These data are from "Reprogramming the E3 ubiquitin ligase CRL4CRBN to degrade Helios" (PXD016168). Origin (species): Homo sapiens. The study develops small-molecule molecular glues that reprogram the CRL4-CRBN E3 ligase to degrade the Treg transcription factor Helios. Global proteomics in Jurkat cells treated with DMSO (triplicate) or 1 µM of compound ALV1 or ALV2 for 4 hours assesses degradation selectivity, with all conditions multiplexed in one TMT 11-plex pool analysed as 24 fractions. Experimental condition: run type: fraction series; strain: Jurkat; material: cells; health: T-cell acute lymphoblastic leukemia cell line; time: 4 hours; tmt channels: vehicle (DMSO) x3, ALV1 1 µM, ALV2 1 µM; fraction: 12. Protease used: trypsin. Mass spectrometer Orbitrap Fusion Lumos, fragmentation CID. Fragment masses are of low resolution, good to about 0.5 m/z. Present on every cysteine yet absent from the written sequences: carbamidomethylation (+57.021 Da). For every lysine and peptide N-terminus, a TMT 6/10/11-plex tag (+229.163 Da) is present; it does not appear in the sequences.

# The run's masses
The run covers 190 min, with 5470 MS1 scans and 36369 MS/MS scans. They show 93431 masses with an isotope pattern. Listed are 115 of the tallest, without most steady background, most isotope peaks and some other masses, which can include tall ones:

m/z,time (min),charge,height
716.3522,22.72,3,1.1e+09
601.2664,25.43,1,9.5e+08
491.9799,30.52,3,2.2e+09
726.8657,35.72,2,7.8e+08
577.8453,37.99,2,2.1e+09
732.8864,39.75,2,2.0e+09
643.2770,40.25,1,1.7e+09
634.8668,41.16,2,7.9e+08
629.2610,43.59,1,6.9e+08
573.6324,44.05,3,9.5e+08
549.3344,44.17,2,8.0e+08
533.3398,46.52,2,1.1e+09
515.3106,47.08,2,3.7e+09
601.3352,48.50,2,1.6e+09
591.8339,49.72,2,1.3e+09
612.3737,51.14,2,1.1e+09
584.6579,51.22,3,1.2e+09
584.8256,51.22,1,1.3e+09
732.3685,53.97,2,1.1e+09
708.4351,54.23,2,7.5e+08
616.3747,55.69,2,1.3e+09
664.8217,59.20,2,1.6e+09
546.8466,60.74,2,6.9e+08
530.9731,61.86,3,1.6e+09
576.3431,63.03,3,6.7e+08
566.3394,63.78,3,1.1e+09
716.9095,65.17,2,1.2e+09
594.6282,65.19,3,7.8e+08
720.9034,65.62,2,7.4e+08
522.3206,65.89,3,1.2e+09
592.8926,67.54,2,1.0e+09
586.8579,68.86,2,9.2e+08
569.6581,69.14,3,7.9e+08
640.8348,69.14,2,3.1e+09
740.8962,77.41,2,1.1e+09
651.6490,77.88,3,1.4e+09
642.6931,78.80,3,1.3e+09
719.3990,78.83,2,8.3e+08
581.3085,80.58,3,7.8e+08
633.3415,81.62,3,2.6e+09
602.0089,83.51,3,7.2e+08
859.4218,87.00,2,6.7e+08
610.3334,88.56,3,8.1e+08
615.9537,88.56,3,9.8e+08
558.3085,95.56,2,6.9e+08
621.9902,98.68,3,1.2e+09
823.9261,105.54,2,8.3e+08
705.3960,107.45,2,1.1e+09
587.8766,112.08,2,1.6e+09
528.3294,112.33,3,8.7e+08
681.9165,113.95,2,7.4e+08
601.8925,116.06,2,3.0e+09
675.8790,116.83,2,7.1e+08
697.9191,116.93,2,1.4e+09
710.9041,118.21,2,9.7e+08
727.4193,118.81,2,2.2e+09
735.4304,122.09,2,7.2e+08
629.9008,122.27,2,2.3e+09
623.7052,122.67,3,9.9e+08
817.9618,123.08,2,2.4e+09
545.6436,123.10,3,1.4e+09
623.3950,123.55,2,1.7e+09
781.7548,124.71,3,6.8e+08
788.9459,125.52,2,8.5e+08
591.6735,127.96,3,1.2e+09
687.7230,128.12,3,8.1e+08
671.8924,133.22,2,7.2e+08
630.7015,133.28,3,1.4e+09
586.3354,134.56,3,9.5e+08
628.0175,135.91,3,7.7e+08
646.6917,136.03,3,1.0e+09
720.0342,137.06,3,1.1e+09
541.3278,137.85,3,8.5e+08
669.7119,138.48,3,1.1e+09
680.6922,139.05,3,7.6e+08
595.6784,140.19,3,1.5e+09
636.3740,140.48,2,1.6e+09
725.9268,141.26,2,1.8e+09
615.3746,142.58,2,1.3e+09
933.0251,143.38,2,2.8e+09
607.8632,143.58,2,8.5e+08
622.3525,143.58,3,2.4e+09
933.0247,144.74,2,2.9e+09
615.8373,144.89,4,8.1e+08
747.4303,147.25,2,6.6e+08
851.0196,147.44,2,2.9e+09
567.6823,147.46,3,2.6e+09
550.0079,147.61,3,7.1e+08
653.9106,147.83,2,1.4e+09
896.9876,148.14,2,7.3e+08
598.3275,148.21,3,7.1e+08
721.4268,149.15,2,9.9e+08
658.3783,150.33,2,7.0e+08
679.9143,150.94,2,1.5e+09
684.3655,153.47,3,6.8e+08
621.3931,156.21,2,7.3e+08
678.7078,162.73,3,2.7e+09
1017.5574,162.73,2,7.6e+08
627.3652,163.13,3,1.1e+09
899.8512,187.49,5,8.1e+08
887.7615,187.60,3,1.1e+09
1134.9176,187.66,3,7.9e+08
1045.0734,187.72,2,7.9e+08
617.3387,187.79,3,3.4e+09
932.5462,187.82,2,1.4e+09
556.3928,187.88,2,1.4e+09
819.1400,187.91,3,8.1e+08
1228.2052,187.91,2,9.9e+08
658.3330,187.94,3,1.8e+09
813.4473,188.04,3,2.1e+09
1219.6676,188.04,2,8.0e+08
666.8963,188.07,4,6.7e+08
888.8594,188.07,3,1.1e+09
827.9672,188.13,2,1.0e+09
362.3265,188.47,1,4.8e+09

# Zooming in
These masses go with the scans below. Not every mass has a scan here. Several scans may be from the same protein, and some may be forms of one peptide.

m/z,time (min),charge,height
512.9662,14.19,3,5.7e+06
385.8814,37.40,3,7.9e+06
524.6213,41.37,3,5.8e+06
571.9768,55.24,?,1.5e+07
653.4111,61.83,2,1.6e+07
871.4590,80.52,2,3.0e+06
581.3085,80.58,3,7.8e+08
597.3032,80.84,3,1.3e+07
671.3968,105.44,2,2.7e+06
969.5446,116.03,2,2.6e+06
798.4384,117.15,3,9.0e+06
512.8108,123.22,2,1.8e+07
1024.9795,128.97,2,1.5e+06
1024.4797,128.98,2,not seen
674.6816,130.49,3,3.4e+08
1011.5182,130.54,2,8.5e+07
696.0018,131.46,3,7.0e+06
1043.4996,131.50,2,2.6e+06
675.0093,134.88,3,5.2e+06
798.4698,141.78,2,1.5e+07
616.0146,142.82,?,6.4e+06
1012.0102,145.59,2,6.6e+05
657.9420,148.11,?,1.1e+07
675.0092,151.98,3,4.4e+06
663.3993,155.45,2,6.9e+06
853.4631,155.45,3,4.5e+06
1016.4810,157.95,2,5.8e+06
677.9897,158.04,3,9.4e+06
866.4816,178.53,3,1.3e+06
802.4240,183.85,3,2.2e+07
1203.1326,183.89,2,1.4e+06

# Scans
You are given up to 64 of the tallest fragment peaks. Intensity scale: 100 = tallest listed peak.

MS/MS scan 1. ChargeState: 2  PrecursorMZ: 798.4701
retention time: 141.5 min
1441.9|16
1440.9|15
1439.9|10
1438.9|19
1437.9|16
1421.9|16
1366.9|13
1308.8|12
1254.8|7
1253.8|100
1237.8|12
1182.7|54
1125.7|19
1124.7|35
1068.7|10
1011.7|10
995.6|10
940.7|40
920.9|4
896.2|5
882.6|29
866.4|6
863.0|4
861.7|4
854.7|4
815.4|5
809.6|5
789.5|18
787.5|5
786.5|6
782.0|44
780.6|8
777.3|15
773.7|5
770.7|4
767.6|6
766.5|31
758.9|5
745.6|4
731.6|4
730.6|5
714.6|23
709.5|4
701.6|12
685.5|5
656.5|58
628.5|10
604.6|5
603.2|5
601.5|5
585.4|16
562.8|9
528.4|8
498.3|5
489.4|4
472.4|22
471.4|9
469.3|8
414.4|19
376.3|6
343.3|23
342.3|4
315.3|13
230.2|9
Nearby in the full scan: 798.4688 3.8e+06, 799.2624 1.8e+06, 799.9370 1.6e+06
Proposed peptide: IAGGGAPEIELALR
Probability correct: 99%
Marked peaks:
315.3,a1+
342.3,y3-NH3+
343.3,b1+
414.4,b2+
471.4,b3+
472.4,y4+
528.4,b4+
585.4,b5+
601.5,y5+
628.5,a6+
656.5,b6+
714.6,y6+
789.5,parent-H2O++
882.6,b8+
940.7,y8+
995.6,b9+
1011.7,y9+
1068.7,y10+
1124.7,b10+
1125.7,y11+
1182.7,y12+
1237.8,b11+
1253.8,y13+
1254.8,y13+ isotope
1308.8,b12+
1421.9,b13+

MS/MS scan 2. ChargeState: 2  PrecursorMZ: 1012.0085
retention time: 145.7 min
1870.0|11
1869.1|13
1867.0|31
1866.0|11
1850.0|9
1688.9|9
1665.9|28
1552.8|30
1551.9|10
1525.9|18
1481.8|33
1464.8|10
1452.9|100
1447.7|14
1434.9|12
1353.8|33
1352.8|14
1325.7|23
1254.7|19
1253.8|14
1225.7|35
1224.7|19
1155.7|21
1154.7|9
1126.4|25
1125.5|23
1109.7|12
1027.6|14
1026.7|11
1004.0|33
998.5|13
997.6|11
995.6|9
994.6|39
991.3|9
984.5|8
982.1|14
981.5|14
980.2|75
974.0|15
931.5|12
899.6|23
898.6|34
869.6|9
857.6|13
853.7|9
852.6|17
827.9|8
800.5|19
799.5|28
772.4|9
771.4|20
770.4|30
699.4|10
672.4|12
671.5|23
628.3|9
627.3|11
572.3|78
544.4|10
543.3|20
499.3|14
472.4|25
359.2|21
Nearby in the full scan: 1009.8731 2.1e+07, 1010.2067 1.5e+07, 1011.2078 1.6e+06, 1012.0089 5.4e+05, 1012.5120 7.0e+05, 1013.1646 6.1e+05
Proposed peptide: none found

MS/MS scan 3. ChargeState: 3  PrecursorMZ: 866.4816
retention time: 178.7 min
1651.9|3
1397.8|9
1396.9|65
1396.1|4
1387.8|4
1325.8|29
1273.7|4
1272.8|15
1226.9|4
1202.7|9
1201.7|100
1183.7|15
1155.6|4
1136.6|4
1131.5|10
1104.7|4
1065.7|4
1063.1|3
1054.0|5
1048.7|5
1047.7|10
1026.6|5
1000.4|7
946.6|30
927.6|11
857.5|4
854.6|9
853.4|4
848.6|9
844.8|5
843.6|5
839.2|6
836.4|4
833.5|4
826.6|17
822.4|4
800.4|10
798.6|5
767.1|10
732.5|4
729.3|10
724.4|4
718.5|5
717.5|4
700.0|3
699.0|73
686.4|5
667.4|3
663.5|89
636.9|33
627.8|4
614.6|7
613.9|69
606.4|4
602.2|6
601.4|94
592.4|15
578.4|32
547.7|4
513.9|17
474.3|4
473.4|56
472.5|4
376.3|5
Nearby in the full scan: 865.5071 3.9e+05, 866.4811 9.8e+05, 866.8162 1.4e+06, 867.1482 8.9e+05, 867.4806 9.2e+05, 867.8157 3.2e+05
Proposed peptide: GVIDLAEVEAVAPGTPTM(+15.99)GAPK
Probability correct: 98%
Marked peaks:
376.3,y1+
473.4,y2+
474.3,y2+ isotope
513.9,b8++
578.4,b9++
601.4,y4+
602.2,y4+ isotope
613.9,b10++
614.6,b4+
636.9,y11++
663.5,b11++
686.4,y12++
699.0,b12++
767.1,b14-H2O++
798.6,b6+
826.6,b15++
927.6,b7+
946.6,y7+
1026.6,b8+
1047.7,y8+
1048.7,y8+ isotope
1063.1,b20++
1104.7,y9+
1183.7,y10-H2O+
1201.7,y10+
1202.7,y10+ isotope
1226.9,b10+
1272.8,y11+
1273.7,y11+ isotope
1325.8,b11+
1396.9,b12+
1397.8,b12+ isotope
1651.9,b15+

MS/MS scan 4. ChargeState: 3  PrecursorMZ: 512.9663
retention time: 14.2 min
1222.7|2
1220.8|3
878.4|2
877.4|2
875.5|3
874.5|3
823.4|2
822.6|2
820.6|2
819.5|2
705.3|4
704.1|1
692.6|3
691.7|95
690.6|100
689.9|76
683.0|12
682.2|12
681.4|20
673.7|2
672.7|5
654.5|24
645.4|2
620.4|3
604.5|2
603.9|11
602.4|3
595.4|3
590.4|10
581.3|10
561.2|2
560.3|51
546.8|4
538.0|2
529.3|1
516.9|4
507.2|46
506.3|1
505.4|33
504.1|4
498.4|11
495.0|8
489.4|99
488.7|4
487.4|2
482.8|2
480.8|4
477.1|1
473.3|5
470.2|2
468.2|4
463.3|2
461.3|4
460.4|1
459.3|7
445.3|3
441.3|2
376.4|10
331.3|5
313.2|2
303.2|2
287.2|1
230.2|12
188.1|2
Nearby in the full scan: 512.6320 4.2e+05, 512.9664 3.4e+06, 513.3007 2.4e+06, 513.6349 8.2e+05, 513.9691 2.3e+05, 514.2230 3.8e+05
Proposed peptide: TNDKDEK
Probability correct: 99%
Marked peaks:
331.3,b1+
376.4,y1+
445.3,b2+
459.3,b4++
487.4,y2-H2O+
489.4,y4++
505.4,y2+
506.3,y2+ isotope
507.2,parent-H2O+++
516.9,b5++
538.0,y5-H2O++
546.8,y5++
560.3,b3+
561.2,b3+ isotope
581.3,b6++
602.4,y3-H2O+
603.9,y6++
620.4,y3+

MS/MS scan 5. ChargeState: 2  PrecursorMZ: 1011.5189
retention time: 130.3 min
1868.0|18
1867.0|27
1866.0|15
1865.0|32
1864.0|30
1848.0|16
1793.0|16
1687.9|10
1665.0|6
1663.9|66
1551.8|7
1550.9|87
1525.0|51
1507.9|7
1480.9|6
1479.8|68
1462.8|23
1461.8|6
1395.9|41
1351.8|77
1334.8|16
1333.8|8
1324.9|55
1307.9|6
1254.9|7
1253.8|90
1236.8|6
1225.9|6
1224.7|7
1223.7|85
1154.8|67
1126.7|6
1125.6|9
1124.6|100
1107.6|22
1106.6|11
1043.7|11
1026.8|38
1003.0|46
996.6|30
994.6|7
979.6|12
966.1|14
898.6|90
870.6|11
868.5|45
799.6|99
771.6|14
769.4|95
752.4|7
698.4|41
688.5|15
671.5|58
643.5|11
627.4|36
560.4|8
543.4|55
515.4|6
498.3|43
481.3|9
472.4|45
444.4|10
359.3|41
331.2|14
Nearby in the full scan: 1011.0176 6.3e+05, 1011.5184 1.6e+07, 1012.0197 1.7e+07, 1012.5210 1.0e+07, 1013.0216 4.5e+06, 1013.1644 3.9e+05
Proposed peptide: ELAQQVQQVAAEYCR
Probability correct: 99%
Marked peaks:
331.2,a1+
359.3,b1+
444.4,a2+
472.4,b2+
481.3,y3-NH3+
498.3,y3+
515.4,a3+
543.4,b3+
627.4,y4+
643.5,a4+
671.5,b4+
698.4,y5+
752.4,y6-NH3+
769.4,y6+
771.6,a5+
799.6,b5+
868.5,y7+
870.6,a6+
898.6,b6+
979.6,y8-NH3+
996.6,y8+
1003.0,parent-H2O++
1026.8,b7+
1106.6,y9-H2O+
1107.6,y9-NH3+
1124.6,y9+
1125.6,y9+ isotope
1154.8,b8+
1223.7,y10+
1224.7,y10+ isotope
1236.8,b9-NH3+
1253.8,b9+
1254.9,b9+ isotope
1307.9,b10-NH3+
1324.9,b10+
1333.8,y11-H2O+
1334.8,y11-NH3+
1351.8,y11+
1395.9,b11+
1461.8,y12-H2O+
1462.8,y12-NH3+
1479.8,y12+
1480.9,y12+ isotope
1507.9,b12-NH3+
1525.0,b12+
1550.9,y13+
1551.8,y13+ isotope
1663.9,y14+
1665.0,y14+ isotope
1687.9,b13+
1848.0,b14+

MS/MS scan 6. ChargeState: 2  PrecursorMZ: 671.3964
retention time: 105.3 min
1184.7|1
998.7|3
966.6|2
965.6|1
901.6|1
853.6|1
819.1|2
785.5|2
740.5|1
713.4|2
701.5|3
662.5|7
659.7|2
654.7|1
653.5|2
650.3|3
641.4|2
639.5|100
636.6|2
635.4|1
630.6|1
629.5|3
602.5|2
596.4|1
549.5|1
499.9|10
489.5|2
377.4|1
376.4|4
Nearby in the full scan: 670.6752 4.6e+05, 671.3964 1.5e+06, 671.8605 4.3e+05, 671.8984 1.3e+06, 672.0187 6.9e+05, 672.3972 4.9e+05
Proposed peptide: FSM(+15.99)EILK
Probability correct: 50%
Other possibilities: M(+15.99)FESILK 30%; FSM(+15.99)ELLK 5%
Marked peaks under the best match:
376.4,y1+
489.5,y2+
602.5,y3+
662.5,parent-H2O++
740.5,b4+
966.6,b6+

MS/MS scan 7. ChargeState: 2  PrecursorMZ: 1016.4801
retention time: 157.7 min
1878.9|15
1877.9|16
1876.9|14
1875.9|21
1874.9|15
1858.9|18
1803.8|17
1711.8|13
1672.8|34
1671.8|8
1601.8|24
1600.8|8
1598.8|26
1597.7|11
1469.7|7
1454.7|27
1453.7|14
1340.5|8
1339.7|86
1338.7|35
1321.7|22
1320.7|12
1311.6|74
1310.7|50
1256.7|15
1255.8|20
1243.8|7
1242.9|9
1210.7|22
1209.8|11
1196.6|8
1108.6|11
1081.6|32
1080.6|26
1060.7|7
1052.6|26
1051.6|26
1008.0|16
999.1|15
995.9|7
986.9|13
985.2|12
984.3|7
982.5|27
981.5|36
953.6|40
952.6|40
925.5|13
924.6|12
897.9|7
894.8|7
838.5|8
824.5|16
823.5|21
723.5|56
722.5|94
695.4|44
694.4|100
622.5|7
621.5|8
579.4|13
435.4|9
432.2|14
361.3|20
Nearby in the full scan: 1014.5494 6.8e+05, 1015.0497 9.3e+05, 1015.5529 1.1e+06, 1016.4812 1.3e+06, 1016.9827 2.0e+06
Proposed peptide: MAFDEEVGSDSAELFR
Probability correct: 99%
Marked peaks:
361.3,b1+
432.2,b2+
435.4,y3+
579.4,b3+
694.4,b4+
695.4,b4+ isotope
722.5,y6+
723.5,y6+ isotope
823.5,b5+
924.6,y8+
952.6,b6+
981.5,y9+
982.5,y9+ isotope
1051.6,b7+
1080.6,y10+
1108.6,b8+
1209.8,y11+
1310.7,b10+
1320.7,y12-H2O+
1321.7,y12-NH3+
1338.7,y12+
1453.7,y13+
1597.7,b13+
1600.8,y14+
1671.8,y15+

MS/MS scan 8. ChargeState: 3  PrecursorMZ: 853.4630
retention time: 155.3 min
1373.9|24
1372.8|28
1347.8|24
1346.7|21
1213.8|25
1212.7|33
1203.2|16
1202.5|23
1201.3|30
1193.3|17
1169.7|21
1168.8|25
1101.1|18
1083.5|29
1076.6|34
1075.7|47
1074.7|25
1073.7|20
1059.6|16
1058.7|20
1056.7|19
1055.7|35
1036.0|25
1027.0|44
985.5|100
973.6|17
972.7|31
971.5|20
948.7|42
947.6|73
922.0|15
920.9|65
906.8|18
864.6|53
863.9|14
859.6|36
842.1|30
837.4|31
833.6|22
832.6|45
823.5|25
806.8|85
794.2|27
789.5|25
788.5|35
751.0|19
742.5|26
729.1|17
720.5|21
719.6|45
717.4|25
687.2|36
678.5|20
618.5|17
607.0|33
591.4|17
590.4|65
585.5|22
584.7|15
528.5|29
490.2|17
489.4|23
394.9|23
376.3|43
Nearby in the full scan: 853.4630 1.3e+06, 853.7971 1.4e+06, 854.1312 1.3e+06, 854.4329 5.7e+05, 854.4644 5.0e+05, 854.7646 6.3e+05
Proposed peptide: EMQVAALTICHQDLETLK
Probability correct: 99%
Marked peaks:
376.3,y1+
394.9,b5++
489.4,y2+
590.4,y3+
591.4,y3+ isotope
607.0,y8++
618.5,b3+
687.2,y9++
717.4,b4+
719.6,y4+
720.5,y4+ isotope
742.5,b11++
788.5,b5+
794.2,y11++
806.8,b12++
832.6,y5+
833.6,y5+ isotope
859.6,b6+
863.9,b13++
947.6,y6+
948.7,y6+ isotope
971.5,y15++
972.7,b7+
973.6,b7+ isotope
985.5,b15++
1073.7,b8+
1075.7,y7+
1076.6,y7+ isotope
1168.8,b9-H2O+
1169.7,b9-H2O+ isotope
1212.7,y8+
1213.8,y8+ isotope
1346.7,b10+
1372.8,y9+
1373.9,y9+ isotope

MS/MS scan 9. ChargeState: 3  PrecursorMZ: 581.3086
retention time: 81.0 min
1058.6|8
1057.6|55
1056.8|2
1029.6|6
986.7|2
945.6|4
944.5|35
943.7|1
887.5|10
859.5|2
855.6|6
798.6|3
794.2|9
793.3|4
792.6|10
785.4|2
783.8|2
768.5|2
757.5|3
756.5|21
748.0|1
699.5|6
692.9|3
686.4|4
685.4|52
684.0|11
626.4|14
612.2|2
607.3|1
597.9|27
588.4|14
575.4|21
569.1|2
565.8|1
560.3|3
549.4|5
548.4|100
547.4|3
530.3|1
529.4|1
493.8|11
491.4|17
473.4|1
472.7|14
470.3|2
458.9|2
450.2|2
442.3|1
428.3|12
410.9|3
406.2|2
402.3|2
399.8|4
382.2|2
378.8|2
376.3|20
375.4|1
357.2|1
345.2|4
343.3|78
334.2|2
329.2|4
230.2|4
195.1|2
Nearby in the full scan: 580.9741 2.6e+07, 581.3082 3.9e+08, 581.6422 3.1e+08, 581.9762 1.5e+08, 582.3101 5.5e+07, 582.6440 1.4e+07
Proposed peptide: DGWPAMGIHGDK
Probability correct: 99%
Marked peaks:
343.3,y4++ or b4++
345.2,b1+
376.3,y1+
399.8,y5++
402.3,b2+
428.3,y6++
472.7,b7++
491.4,y2+
493.8,y7++
548.4,y3+
549.4,y3+ isotope
560.3,a3+
575.4,parent-H2O+++
588.4,b3+
597.9,b9++
626.4,b10++
684.0,b11++
685.4,y4+ or b4+
699.5,y11++
756.5,b5+
757.5,b5+ isotope
798.6,y5+
855.6,y6+
887.5,b6+
944.5,b7+
945.6,b7+ isotope
1057.6,y8+ or b8+

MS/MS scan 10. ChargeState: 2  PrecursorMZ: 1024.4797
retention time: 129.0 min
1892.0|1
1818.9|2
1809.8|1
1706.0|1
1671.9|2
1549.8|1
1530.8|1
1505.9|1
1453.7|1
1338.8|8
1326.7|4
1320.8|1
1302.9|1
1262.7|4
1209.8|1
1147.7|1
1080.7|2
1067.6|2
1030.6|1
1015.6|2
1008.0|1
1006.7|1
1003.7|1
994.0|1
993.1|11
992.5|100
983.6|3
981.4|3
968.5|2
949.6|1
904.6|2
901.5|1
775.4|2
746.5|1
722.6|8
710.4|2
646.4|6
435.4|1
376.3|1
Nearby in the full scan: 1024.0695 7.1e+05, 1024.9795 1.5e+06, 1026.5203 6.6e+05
Against scan 7, the neutral mass is about 16.00 Da heavier. The peaks in common include scan 7's y3+, y6+, y9+, y10+ and y12+. Moved by the same mass: that scan's b6+ to 968.5, b7+ to 1067.6, b10+ to 1326.7.
Proposed peptide: M(+15.99)AFDEEVGSDSAELFR
Probability correct: 99%
Marked peaks:
435.4,y3+
722.6,y6+
968.5,b6+
981.4,y9+
1015.6,parent-H2O++
1067.6,b7+
1080.7,y10+
1320.8,y12-H2O+
1326.7,b10+
1338.8,y12+

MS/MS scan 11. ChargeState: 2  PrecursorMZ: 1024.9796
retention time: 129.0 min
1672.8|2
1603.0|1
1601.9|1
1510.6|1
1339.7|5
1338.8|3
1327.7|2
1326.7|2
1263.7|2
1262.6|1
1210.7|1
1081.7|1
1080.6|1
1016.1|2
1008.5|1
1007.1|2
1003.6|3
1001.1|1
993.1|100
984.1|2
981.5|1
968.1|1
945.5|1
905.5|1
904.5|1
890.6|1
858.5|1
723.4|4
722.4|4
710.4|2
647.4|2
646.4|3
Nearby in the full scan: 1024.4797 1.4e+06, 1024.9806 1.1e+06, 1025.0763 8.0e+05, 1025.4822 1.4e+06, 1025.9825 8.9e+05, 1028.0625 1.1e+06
Proposed peptide: M(+15.99)AFDEEVGSDSAELFR isolated at M+1
Probability correct: 85%
Marked peaks:
722.4,y6+
1326.7,b10+
1338.8,y12+

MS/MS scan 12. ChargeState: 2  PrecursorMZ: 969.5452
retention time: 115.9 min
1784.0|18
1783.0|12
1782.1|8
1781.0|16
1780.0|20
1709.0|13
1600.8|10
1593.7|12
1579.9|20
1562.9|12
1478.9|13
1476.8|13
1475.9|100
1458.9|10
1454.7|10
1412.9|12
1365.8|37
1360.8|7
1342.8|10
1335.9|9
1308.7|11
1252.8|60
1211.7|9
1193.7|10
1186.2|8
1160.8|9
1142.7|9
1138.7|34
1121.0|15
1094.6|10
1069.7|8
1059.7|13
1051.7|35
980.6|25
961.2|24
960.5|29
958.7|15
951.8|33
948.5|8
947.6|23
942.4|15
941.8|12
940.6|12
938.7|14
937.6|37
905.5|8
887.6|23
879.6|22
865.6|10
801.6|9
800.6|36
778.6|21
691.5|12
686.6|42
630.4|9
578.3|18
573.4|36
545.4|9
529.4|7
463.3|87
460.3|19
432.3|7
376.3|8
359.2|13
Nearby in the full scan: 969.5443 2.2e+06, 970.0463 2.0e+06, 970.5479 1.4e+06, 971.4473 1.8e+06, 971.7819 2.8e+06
Proposed peptide: ETLLNSATTSLN(+0.98)SK
Probability correct: 99%
Marked peaks:
359.2,b1+
376.3,y1+
432.3,a2+
460.3,b2+
463.3,y2+
545.4,a3+
573.4,b3+
578.3,y3+
686.6,b4+
691.5,y4+
778.6,y5+
800.6,b5+
801.6,b5+ isotope
879.6,y6+
887.6,b6+
940.6,b7-H2O+
958.7,b7+
960.5,parent-H2O++
980.6,y7+
1051.7,y8+
1059.7,b8+
1138.7,y9+
1142.7,b9-H2O+
1160.8,b9+
1252.8,y10+
1342.8,b11-H2O+
1360.8,b11+
1365.8,y11+
1458.9,b12-NH3+
1475.9,b12+
1476.8,b12+ isotope
1478.9,y12+
1562.9,b13+
1579.9,y13+

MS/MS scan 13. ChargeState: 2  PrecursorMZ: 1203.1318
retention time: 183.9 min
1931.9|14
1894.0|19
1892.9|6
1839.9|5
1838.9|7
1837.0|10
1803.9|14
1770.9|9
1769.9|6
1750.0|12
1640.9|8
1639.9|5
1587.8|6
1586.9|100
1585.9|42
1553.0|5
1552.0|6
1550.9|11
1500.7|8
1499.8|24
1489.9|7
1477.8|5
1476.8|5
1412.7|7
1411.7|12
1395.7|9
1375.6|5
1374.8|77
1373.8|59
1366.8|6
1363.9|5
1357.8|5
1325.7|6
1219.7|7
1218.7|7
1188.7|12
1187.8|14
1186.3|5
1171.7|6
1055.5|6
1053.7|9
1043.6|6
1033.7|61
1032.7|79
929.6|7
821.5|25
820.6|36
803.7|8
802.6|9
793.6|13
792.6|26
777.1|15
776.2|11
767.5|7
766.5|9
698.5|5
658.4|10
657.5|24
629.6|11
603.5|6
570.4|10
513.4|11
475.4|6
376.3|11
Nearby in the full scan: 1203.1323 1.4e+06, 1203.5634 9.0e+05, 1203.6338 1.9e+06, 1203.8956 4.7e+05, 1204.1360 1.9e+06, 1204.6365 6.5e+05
Proposed peptide: LGLGSYPDWGSNYYQVK
Probability correct: 99%
Marked peaks:
376.3,y1+
475.4,y2+
513.4,b3+
570.4,b4+
603.5,y3+
629.6,a5+
657.5,b5+
658.4,b5+ isotope
766.5,y4+
792.6,a6+
802.6,b6-H2O+
820.6,b6+
929.6,y5+
1032.7,b8+
1033.7,b8+ isotope
1043.6,y6+
1187.8,y8+
1188.7,y8+ isotope
1218.7,b9+
1219.7,b9+ isotope
1373.8,y9+
1476.8,b12+
1477.8,b12+ isotope
1585.9,y11+
1639.9,b13+
1892.9,y14+

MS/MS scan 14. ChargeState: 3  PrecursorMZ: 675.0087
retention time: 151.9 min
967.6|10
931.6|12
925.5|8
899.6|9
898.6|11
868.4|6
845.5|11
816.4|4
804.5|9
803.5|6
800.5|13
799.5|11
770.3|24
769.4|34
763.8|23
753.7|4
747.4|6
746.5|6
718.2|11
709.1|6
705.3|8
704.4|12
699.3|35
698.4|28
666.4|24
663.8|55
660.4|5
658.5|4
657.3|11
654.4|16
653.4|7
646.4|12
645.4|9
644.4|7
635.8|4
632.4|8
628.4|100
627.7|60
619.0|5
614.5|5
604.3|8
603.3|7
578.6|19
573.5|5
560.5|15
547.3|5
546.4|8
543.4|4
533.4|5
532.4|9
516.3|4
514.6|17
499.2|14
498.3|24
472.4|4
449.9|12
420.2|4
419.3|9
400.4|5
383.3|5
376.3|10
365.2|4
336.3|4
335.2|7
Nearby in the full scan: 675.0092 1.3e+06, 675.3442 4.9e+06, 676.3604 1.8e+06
Proposed peptide: ELAQQVQ(+0.98)QVAAEYCR
Probability correct: 40%
Other possibilities: ELAQQ(+0.98)VQQVAAEYCR 25%; ELAQQVQQ(+0.98)VAAEYCR 20%; ELAQ(+0.98)QVQQVAAEYCR 5%
The site of the modification is ambiguous.
Marked peaks under the best match:
335.2,y2+
472.4,b2+
498.3,y3+
514.6,b7++
543.4,b3+
578.6,b8++
627.7,b9++
654.4,b4-NH3+ or b10-H2O++
663.8,b10++
698.4,y5+
699.3,b11++
763.8,b12++
769.4,y6+
799.5,b5+
868.4,y7+
898.6,b6+

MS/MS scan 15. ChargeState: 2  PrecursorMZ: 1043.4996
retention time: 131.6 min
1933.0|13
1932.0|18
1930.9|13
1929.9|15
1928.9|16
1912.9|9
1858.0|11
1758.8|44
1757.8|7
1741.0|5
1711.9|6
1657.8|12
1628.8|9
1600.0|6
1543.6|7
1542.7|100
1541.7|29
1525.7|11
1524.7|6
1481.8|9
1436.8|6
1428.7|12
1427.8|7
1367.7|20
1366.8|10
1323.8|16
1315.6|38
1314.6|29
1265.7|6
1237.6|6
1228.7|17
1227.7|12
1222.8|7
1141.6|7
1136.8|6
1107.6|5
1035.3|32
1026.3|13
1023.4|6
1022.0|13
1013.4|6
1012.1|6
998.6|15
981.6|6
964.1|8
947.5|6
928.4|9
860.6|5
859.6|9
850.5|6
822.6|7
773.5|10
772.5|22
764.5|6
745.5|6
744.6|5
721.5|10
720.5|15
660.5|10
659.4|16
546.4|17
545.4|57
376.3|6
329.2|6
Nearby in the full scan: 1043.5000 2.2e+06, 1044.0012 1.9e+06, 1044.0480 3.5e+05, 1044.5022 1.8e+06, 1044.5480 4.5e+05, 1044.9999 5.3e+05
Proposed peptide: VTDNISSCMENFNLGR
Probability correct: 90%
Marked peaks:
329.2,b1+
545.4,b3+
546.4,b3+ isotope
659.4,b4+
720.5,y6+
744.6,a5+
772.5,b5+
773.5,b5+ isotope
859.6,b6+
860.6,b6+ isotope
928.4,b7-H2O+
1227.7,y10+
1237.6,b9+
1314.6,y11+
1366.8,b10+
1427.8,y12+
1524.7,y13-NH3+
1541.7,y13+
1757.8,y15+

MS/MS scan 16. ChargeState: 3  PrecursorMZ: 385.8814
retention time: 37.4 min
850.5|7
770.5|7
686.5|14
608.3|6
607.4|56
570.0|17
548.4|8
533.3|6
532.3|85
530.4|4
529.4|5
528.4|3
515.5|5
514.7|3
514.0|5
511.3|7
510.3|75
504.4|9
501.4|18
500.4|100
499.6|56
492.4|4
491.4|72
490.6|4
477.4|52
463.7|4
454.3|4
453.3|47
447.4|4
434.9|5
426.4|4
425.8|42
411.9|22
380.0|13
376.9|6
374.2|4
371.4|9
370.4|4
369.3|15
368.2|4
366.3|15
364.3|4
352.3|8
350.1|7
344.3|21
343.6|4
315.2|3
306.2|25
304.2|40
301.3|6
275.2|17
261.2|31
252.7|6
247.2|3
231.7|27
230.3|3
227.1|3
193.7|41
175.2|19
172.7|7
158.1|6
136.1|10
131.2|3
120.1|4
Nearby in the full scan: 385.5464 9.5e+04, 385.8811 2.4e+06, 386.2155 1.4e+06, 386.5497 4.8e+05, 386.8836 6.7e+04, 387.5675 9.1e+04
Proposed peptide: RYPGFMR
Probability correct: 99%
Marked peaks:
120.1,imm. F
136.1,imm. Y
158.1,y1-NH3+
175.2,y1+
193.7,b1++
227.1,y3++
275.2,b2++
304.2,y5++
306.2,y2+
352.3,b4++
380.0,parent-H2O+++
425.8,b5++
453.3,y3+
454.3,y3+ isotope
491.4,b6++
510.3,y4+
511.3,y4+ isotope
532.3,b2-NH3+
533.3,b2-NH3+ isotope
607.4,y5+
608.3,y5+ isotope
686.5,b4-NH3+
770.5,y6+
850.5,b5+

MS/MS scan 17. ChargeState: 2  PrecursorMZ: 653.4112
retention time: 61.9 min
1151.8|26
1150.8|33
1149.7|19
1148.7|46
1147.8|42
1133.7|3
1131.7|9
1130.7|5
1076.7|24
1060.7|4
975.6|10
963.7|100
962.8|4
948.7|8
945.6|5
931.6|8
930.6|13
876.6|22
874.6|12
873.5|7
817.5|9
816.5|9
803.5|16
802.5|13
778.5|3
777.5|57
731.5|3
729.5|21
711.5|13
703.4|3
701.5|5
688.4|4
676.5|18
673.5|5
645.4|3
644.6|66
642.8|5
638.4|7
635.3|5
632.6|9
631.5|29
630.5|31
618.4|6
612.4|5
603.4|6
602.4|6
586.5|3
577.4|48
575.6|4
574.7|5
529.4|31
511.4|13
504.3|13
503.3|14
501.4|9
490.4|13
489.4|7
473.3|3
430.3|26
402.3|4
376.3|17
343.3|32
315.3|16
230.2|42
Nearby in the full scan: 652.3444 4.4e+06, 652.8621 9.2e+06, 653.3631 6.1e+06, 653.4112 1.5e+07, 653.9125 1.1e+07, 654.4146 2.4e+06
Proposed peptide: ISVTVSNK
Probability correct: 99%
Marked peaks:
315.3,a1+
343.3,b1+
376.3,y1+
402.3,a2+
430.3,b2+
490.4,y2+
501.4,a3+
511.4,b3-H2O+
529.4,b3+
577.4,y3+
602.4,a4+
612.4,b4-H2O+
630.5,b4+
644.6,parent-H2O++
676.5,y4+
701.5,a5+
711.5,b5-H2O+
729.5,b5+
777.5,y5+
778.5,y5+ isotope
816.5,b6+
876.6,y6+
930.6,b7+
931.6,b7+ isotope
945.6,y7-H2O+
963.7,y7+

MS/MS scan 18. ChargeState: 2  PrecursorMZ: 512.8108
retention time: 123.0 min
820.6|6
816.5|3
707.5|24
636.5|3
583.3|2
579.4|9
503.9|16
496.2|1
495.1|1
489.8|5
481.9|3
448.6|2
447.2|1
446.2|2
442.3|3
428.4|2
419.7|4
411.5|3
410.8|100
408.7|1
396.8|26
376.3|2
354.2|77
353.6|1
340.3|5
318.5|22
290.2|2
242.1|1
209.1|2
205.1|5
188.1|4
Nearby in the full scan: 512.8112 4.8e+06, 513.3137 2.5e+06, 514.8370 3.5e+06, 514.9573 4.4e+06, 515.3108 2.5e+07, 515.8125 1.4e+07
Proposed peptide: VLHGALW
Probability correct: 98%
Marked peaks:
188.1,y1-NH3+
205.1,y1+
354.2,b5++
410.8,b6++
442.3,b2+
446.2,y4+
503.9,parent-H2O++
579.4,b3+
636.5,b4+
707.5,b5+
820.6,b6+

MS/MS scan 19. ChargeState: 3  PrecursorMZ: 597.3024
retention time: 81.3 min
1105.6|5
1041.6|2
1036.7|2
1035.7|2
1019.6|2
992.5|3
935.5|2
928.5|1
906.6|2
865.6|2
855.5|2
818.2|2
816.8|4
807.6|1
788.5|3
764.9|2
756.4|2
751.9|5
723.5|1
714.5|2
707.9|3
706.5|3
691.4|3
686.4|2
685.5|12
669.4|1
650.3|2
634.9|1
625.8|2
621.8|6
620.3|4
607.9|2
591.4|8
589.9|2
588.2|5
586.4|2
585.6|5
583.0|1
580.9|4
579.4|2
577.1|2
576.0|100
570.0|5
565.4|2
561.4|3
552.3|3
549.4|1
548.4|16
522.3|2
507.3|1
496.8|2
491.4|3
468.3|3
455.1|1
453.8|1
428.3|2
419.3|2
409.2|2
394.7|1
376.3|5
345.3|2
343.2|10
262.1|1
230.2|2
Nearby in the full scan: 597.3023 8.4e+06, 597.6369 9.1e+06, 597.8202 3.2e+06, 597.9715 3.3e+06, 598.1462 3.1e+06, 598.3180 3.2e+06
Compared with scan 9, the neutral mass is about 47.98 Da heavier. Shared peaks include that scan's b1+, y1+, y2+ and y3+. Moved by the same mass, divided by the ion's charge: that scan's b6+ to 935.5, b7+ to 992.5, b7++ to 496.8, b9++ to 621.8, b11++ to 707.9.
Proposed peptide: DGW(+31.99)PAM(+15.99)GIHGDK
Probability correct: 85%
Marked peaks:
343.2,y4++
345.3,b1+
376.3,y1+
468.3,b6++
491.4,y2+
496.8,b7++
548.4,y3+
549.4,y3+ isotope
620.3,b3+
621.8,b9++
685.5,y4+
686.4,y4+ isotope
707.9,b11++
788.5,b5+
935.5,b6+
992.5,b7+
1105.6,b8+

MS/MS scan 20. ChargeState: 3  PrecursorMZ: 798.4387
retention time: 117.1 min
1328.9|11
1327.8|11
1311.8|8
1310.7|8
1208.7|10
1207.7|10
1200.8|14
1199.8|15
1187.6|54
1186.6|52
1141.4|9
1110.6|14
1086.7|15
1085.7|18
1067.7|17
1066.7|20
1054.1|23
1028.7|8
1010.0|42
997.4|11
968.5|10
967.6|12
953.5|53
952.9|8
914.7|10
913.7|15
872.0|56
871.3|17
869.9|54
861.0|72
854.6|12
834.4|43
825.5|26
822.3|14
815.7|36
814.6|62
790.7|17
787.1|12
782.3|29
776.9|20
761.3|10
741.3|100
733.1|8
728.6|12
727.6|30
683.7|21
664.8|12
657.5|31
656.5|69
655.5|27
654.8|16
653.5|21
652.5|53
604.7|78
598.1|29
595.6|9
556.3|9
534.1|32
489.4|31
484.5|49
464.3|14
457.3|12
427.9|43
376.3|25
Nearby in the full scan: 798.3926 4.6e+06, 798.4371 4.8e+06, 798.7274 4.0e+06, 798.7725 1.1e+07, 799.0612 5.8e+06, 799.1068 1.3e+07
Proposed peptide: DHTSLALVQNGDVSAPSAILR
Probability correct: 99%
Marked peaks:
427.9,b6++
464.3,b2-H2O+
484.5,b7++
534.1,b8++
598.1,b9++
654.8,b10++
656.5,y6+
657.5,y6+ isotope
664.8,y13++
683.7,b11++
727.6,y7+
728.6,y7+ isotope
741.3,b12++
790.7,b13++
814.6,y8+
815.7,y8+ isotope
834.4,b14++
854.6,b6+
869.9,b15++
913.7,y9+
914.7,y9+ isotope
967.6,b7+
997.4,b18++
1028.7,y10+
1066.7,b8+
1067.7,b8+ isotope
1085.7,y11+
1086.7,y11+ isotope
1199.8,y12+
1200.8,y12+ isotope
1327.8,y13+
1328.9,y13+ isotope

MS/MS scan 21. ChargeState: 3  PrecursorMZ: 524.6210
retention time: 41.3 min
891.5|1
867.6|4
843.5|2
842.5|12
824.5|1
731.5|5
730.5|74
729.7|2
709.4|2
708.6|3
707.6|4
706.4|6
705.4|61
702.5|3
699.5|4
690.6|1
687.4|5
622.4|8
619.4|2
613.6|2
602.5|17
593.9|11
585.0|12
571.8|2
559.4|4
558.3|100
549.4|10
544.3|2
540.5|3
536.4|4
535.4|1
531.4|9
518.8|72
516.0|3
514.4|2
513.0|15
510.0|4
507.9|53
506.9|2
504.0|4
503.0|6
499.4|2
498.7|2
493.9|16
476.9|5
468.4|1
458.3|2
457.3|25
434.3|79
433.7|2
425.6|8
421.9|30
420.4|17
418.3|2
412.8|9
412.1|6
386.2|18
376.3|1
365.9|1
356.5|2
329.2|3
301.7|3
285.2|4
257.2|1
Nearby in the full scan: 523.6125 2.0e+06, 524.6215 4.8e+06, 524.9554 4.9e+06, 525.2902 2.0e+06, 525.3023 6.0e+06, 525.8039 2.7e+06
Proposed peptide: TSLAQHFTAGPGR
Probability correct: 99%
Marked peaks:
329.2,y3+
386.2,y4+
412.8,y8-H2O++
418.3,b2+
421.9,y8++
434.3,b6++
457.3,y5+
458.3,y5+ isotope
507.9,b7++
518.8,parent-H2O+++
531.4,b3+
549.4,b8-H2O++
558.3,y6+ or b8++
585.0,b9-H2O++
593.9,b9++
602.5,b4+
622.4,b10++
687.4,y7-H2O+
699.5,b12++
702.5,a5+
705.4,y7+
706.4,y7+ isotope
730.5,b5+
731.5,b5+ isotope
842.5,y8+
843.5,y8+ isotope
867.6,b6+

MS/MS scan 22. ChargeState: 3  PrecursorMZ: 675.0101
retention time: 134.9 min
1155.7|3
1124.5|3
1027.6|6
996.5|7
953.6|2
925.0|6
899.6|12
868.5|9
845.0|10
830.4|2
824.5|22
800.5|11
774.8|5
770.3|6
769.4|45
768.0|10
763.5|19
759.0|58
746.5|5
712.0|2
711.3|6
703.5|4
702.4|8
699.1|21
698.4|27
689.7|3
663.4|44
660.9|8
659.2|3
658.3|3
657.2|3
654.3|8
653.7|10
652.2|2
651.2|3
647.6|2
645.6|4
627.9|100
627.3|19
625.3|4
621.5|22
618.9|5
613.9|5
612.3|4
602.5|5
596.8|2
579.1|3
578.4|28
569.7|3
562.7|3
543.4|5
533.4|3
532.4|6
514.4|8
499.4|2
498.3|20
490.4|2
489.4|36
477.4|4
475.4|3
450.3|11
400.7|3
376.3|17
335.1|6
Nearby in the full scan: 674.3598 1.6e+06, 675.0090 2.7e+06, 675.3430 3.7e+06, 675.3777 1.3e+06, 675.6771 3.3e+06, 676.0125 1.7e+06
Compared with scan 5, this peptide measures about 0.99 Da heavier. Recurring here: that scan's b3+, y3+, y4+, y5+, y6+, y7+, y8+ and y9+.
Proposed peptide: ELAQQ(+0.98)VQQVAAEYCR
Probability correct: 50%
Other possibilities: ELAQ(+0.98)QVQQVAAEYCR 45%
The site of the modification is ambiguous.
Marked peaks under the best match:
335.1,y2+
498.3,y3+
499.4,y3+ isotope
514.4,b7++
543.4,b3+
578.4,b8++
612.3,y10++
627.3,y4+
627.9,b9++
663.4,b10++
698.4,y5+
699.1,b11++
763.5,b12++
769.4,y6+
770.3,y6+ isotope
800.5,b5+
845.0,b13++
868.5,y7+
899.6,b6+
925.0,b14++
996.5,y8+
1027.6,b7+
1124.5,y9+
1155.7,b8+

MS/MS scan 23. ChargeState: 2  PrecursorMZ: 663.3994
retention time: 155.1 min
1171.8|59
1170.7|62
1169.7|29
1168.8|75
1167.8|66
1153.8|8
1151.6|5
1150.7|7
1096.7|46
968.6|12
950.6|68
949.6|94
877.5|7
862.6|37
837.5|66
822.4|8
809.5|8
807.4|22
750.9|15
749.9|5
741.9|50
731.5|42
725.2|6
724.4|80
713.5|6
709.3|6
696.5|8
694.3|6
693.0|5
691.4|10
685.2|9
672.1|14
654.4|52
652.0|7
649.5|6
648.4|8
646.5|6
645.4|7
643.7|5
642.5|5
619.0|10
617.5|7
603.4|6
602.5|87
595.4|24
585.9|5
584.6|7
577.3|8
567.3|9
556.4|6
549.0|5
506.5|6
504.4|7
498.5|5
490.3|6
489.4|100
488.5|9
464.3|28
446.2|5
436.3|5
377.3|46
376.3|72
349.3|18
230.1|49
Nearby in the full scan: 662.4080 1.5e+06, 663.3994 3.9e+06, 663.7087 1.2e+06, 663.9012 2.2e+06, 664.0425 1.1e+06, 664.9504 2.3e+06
Proposed peptide: FSMEILK
Probability correct: 90%
Other possibilities: FSMELLK 10%
Mass alone cannot separate the I and L versions.
Marked peaks under the best match:
349.3,a1+
376.3,y1+
436.3,a2+
446.2,b2-H2O+
464.3,b2+
489.4,y2+
490.3,y2+ isotope
567.3,a3+
577.3,b3-H2O+
595.4,b3+
602.5,y3+
603.4,y3+ isotope
654.4,parent-H2O++
696.5,a4+
713.5,y4-H2O+
724.4,b4+
731.5,y4+
809.5,a5+
837.5,b5+
862.6,y5+
949.6,y6+

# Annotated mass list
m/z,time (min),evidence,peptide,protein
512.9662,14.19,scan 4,TNDKDEK,SRRT
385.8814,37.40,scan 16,RYPGFMR,SRRT
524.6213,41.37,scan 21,TSLAQHFTAGPGR,TRMT2A
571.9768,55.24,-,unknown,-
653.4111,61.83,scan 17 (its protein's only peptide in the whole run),ISVTVSNK,C19orf47 (rests on one peptide)
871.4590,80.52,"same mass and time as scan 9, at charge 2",DGWPAMGIHGDK,DDX5
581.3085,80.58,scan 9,DGWPAMGIHGDK,DDX5
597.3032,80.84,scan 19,DGW(+31.99)PAM(+15.99)GIHGDK,DDX5
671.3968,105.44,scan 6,FSM(+15.99)EILK (uncertain),"AARS2 (or a close relative), if the peptide is right"
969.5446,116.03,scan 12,ETLLNSATTSLN(+0.98)SK,CCT4
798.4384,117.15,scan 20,DHTSLALVQNGDVSAPSAILR,ANKRD40
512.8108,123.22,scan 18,VLHGALW,TRMT2A
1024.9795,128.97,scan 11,M(+15.99)AFDEEVGSDSAELFR isolated at M+1,SBF1
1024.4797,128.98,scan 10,M(+15.99)AFDEEVGSDSAELFR,SBF1
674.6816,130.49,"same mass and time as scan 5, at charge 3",ELAQQVQQVAAEYCR,DDX5
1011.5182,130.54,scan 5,ELAQQVQQVAAEYCR,DDX5
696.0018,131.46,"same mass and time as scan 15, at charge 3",VTDNISSCMENFNLGR,THADA
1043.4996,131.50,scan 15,VTDNISSCMENFNLGR,THADA
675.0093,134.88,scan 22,ELAQQ(+0.98)VQQVAAEYCR (site uncertain),DDX5
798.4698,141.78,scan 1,IAGGGAPEIELALR,CCT4
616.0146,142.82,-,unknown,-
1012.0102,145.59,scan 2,unknown,-
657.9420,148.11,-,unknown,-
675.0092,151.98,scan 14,ELAQQVQ(+0.98)QVAAEYCR (site uncertain),DDX5
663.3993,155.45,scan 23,FSMEILK,AARS2 (or a close relative)
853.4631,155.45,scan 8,EMQVAALTICHQDLETLK,THADA
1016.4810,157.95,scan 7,MAFDEEVGSDSAELFR,SBF1
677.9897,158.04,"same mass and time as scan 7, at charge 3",MAFDEEVGSDSAELFR,SBF1
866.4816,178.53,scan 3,GVIDLAEVEAVAPGTPTM(+15.99)GAPK,SBF1
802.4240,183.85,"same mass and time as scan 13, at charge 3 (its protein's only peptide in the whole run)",LGLGSYPDWGSNYYQVK,FLAD1 (rests on one peptide)
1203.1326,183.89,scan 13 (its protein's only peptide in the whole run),LGLGSYPDWGSNYYQVK,FLAD1 (rests on one peptide)

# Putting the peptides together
- Scans 1 and 12: 2 peptides of T-complex protein 1 subunit delta (CCT4, P50991). These scans cover residues 161-174 and 422-435 of its 539 residues.
- Scans 3, 7, 10 and 11: 2 peptides of Myotubularin-related protein 5 (SBF1, O95248). These scans cover residues 994-1009 and 1806-1827 of its 1868 residues.
- Scans 4 and 16: 2 peptides of Serrate RNA effector molecule homolog (SRRT, Q9BXP5). These scans cover residues 302-308 and 443-449 of its 876 residues.
- Scans 5, 9, 14, 19 and 22: 2 peptides of Probable ATP-dependent RNA helicase DDX5 (DDX5, P17844). These scans cover residues 178-192 and 364-375 of its 614 residues.
- Scans 8 and 15: 2 peptides of tRNA (32-2'-O)-methyltransferase regulator THADA (THADA, Q6YHU6). These scans cover residues 8-25 and 137-152 of its 1953 residues.
- Scans 18 and 21: 2 peptides of tRNA (uracil-5-)-methyltransferase homolog A (TRMT2A, Q8IZ69). These scans cover residues 128-134 and 347-359 of its 625 residues.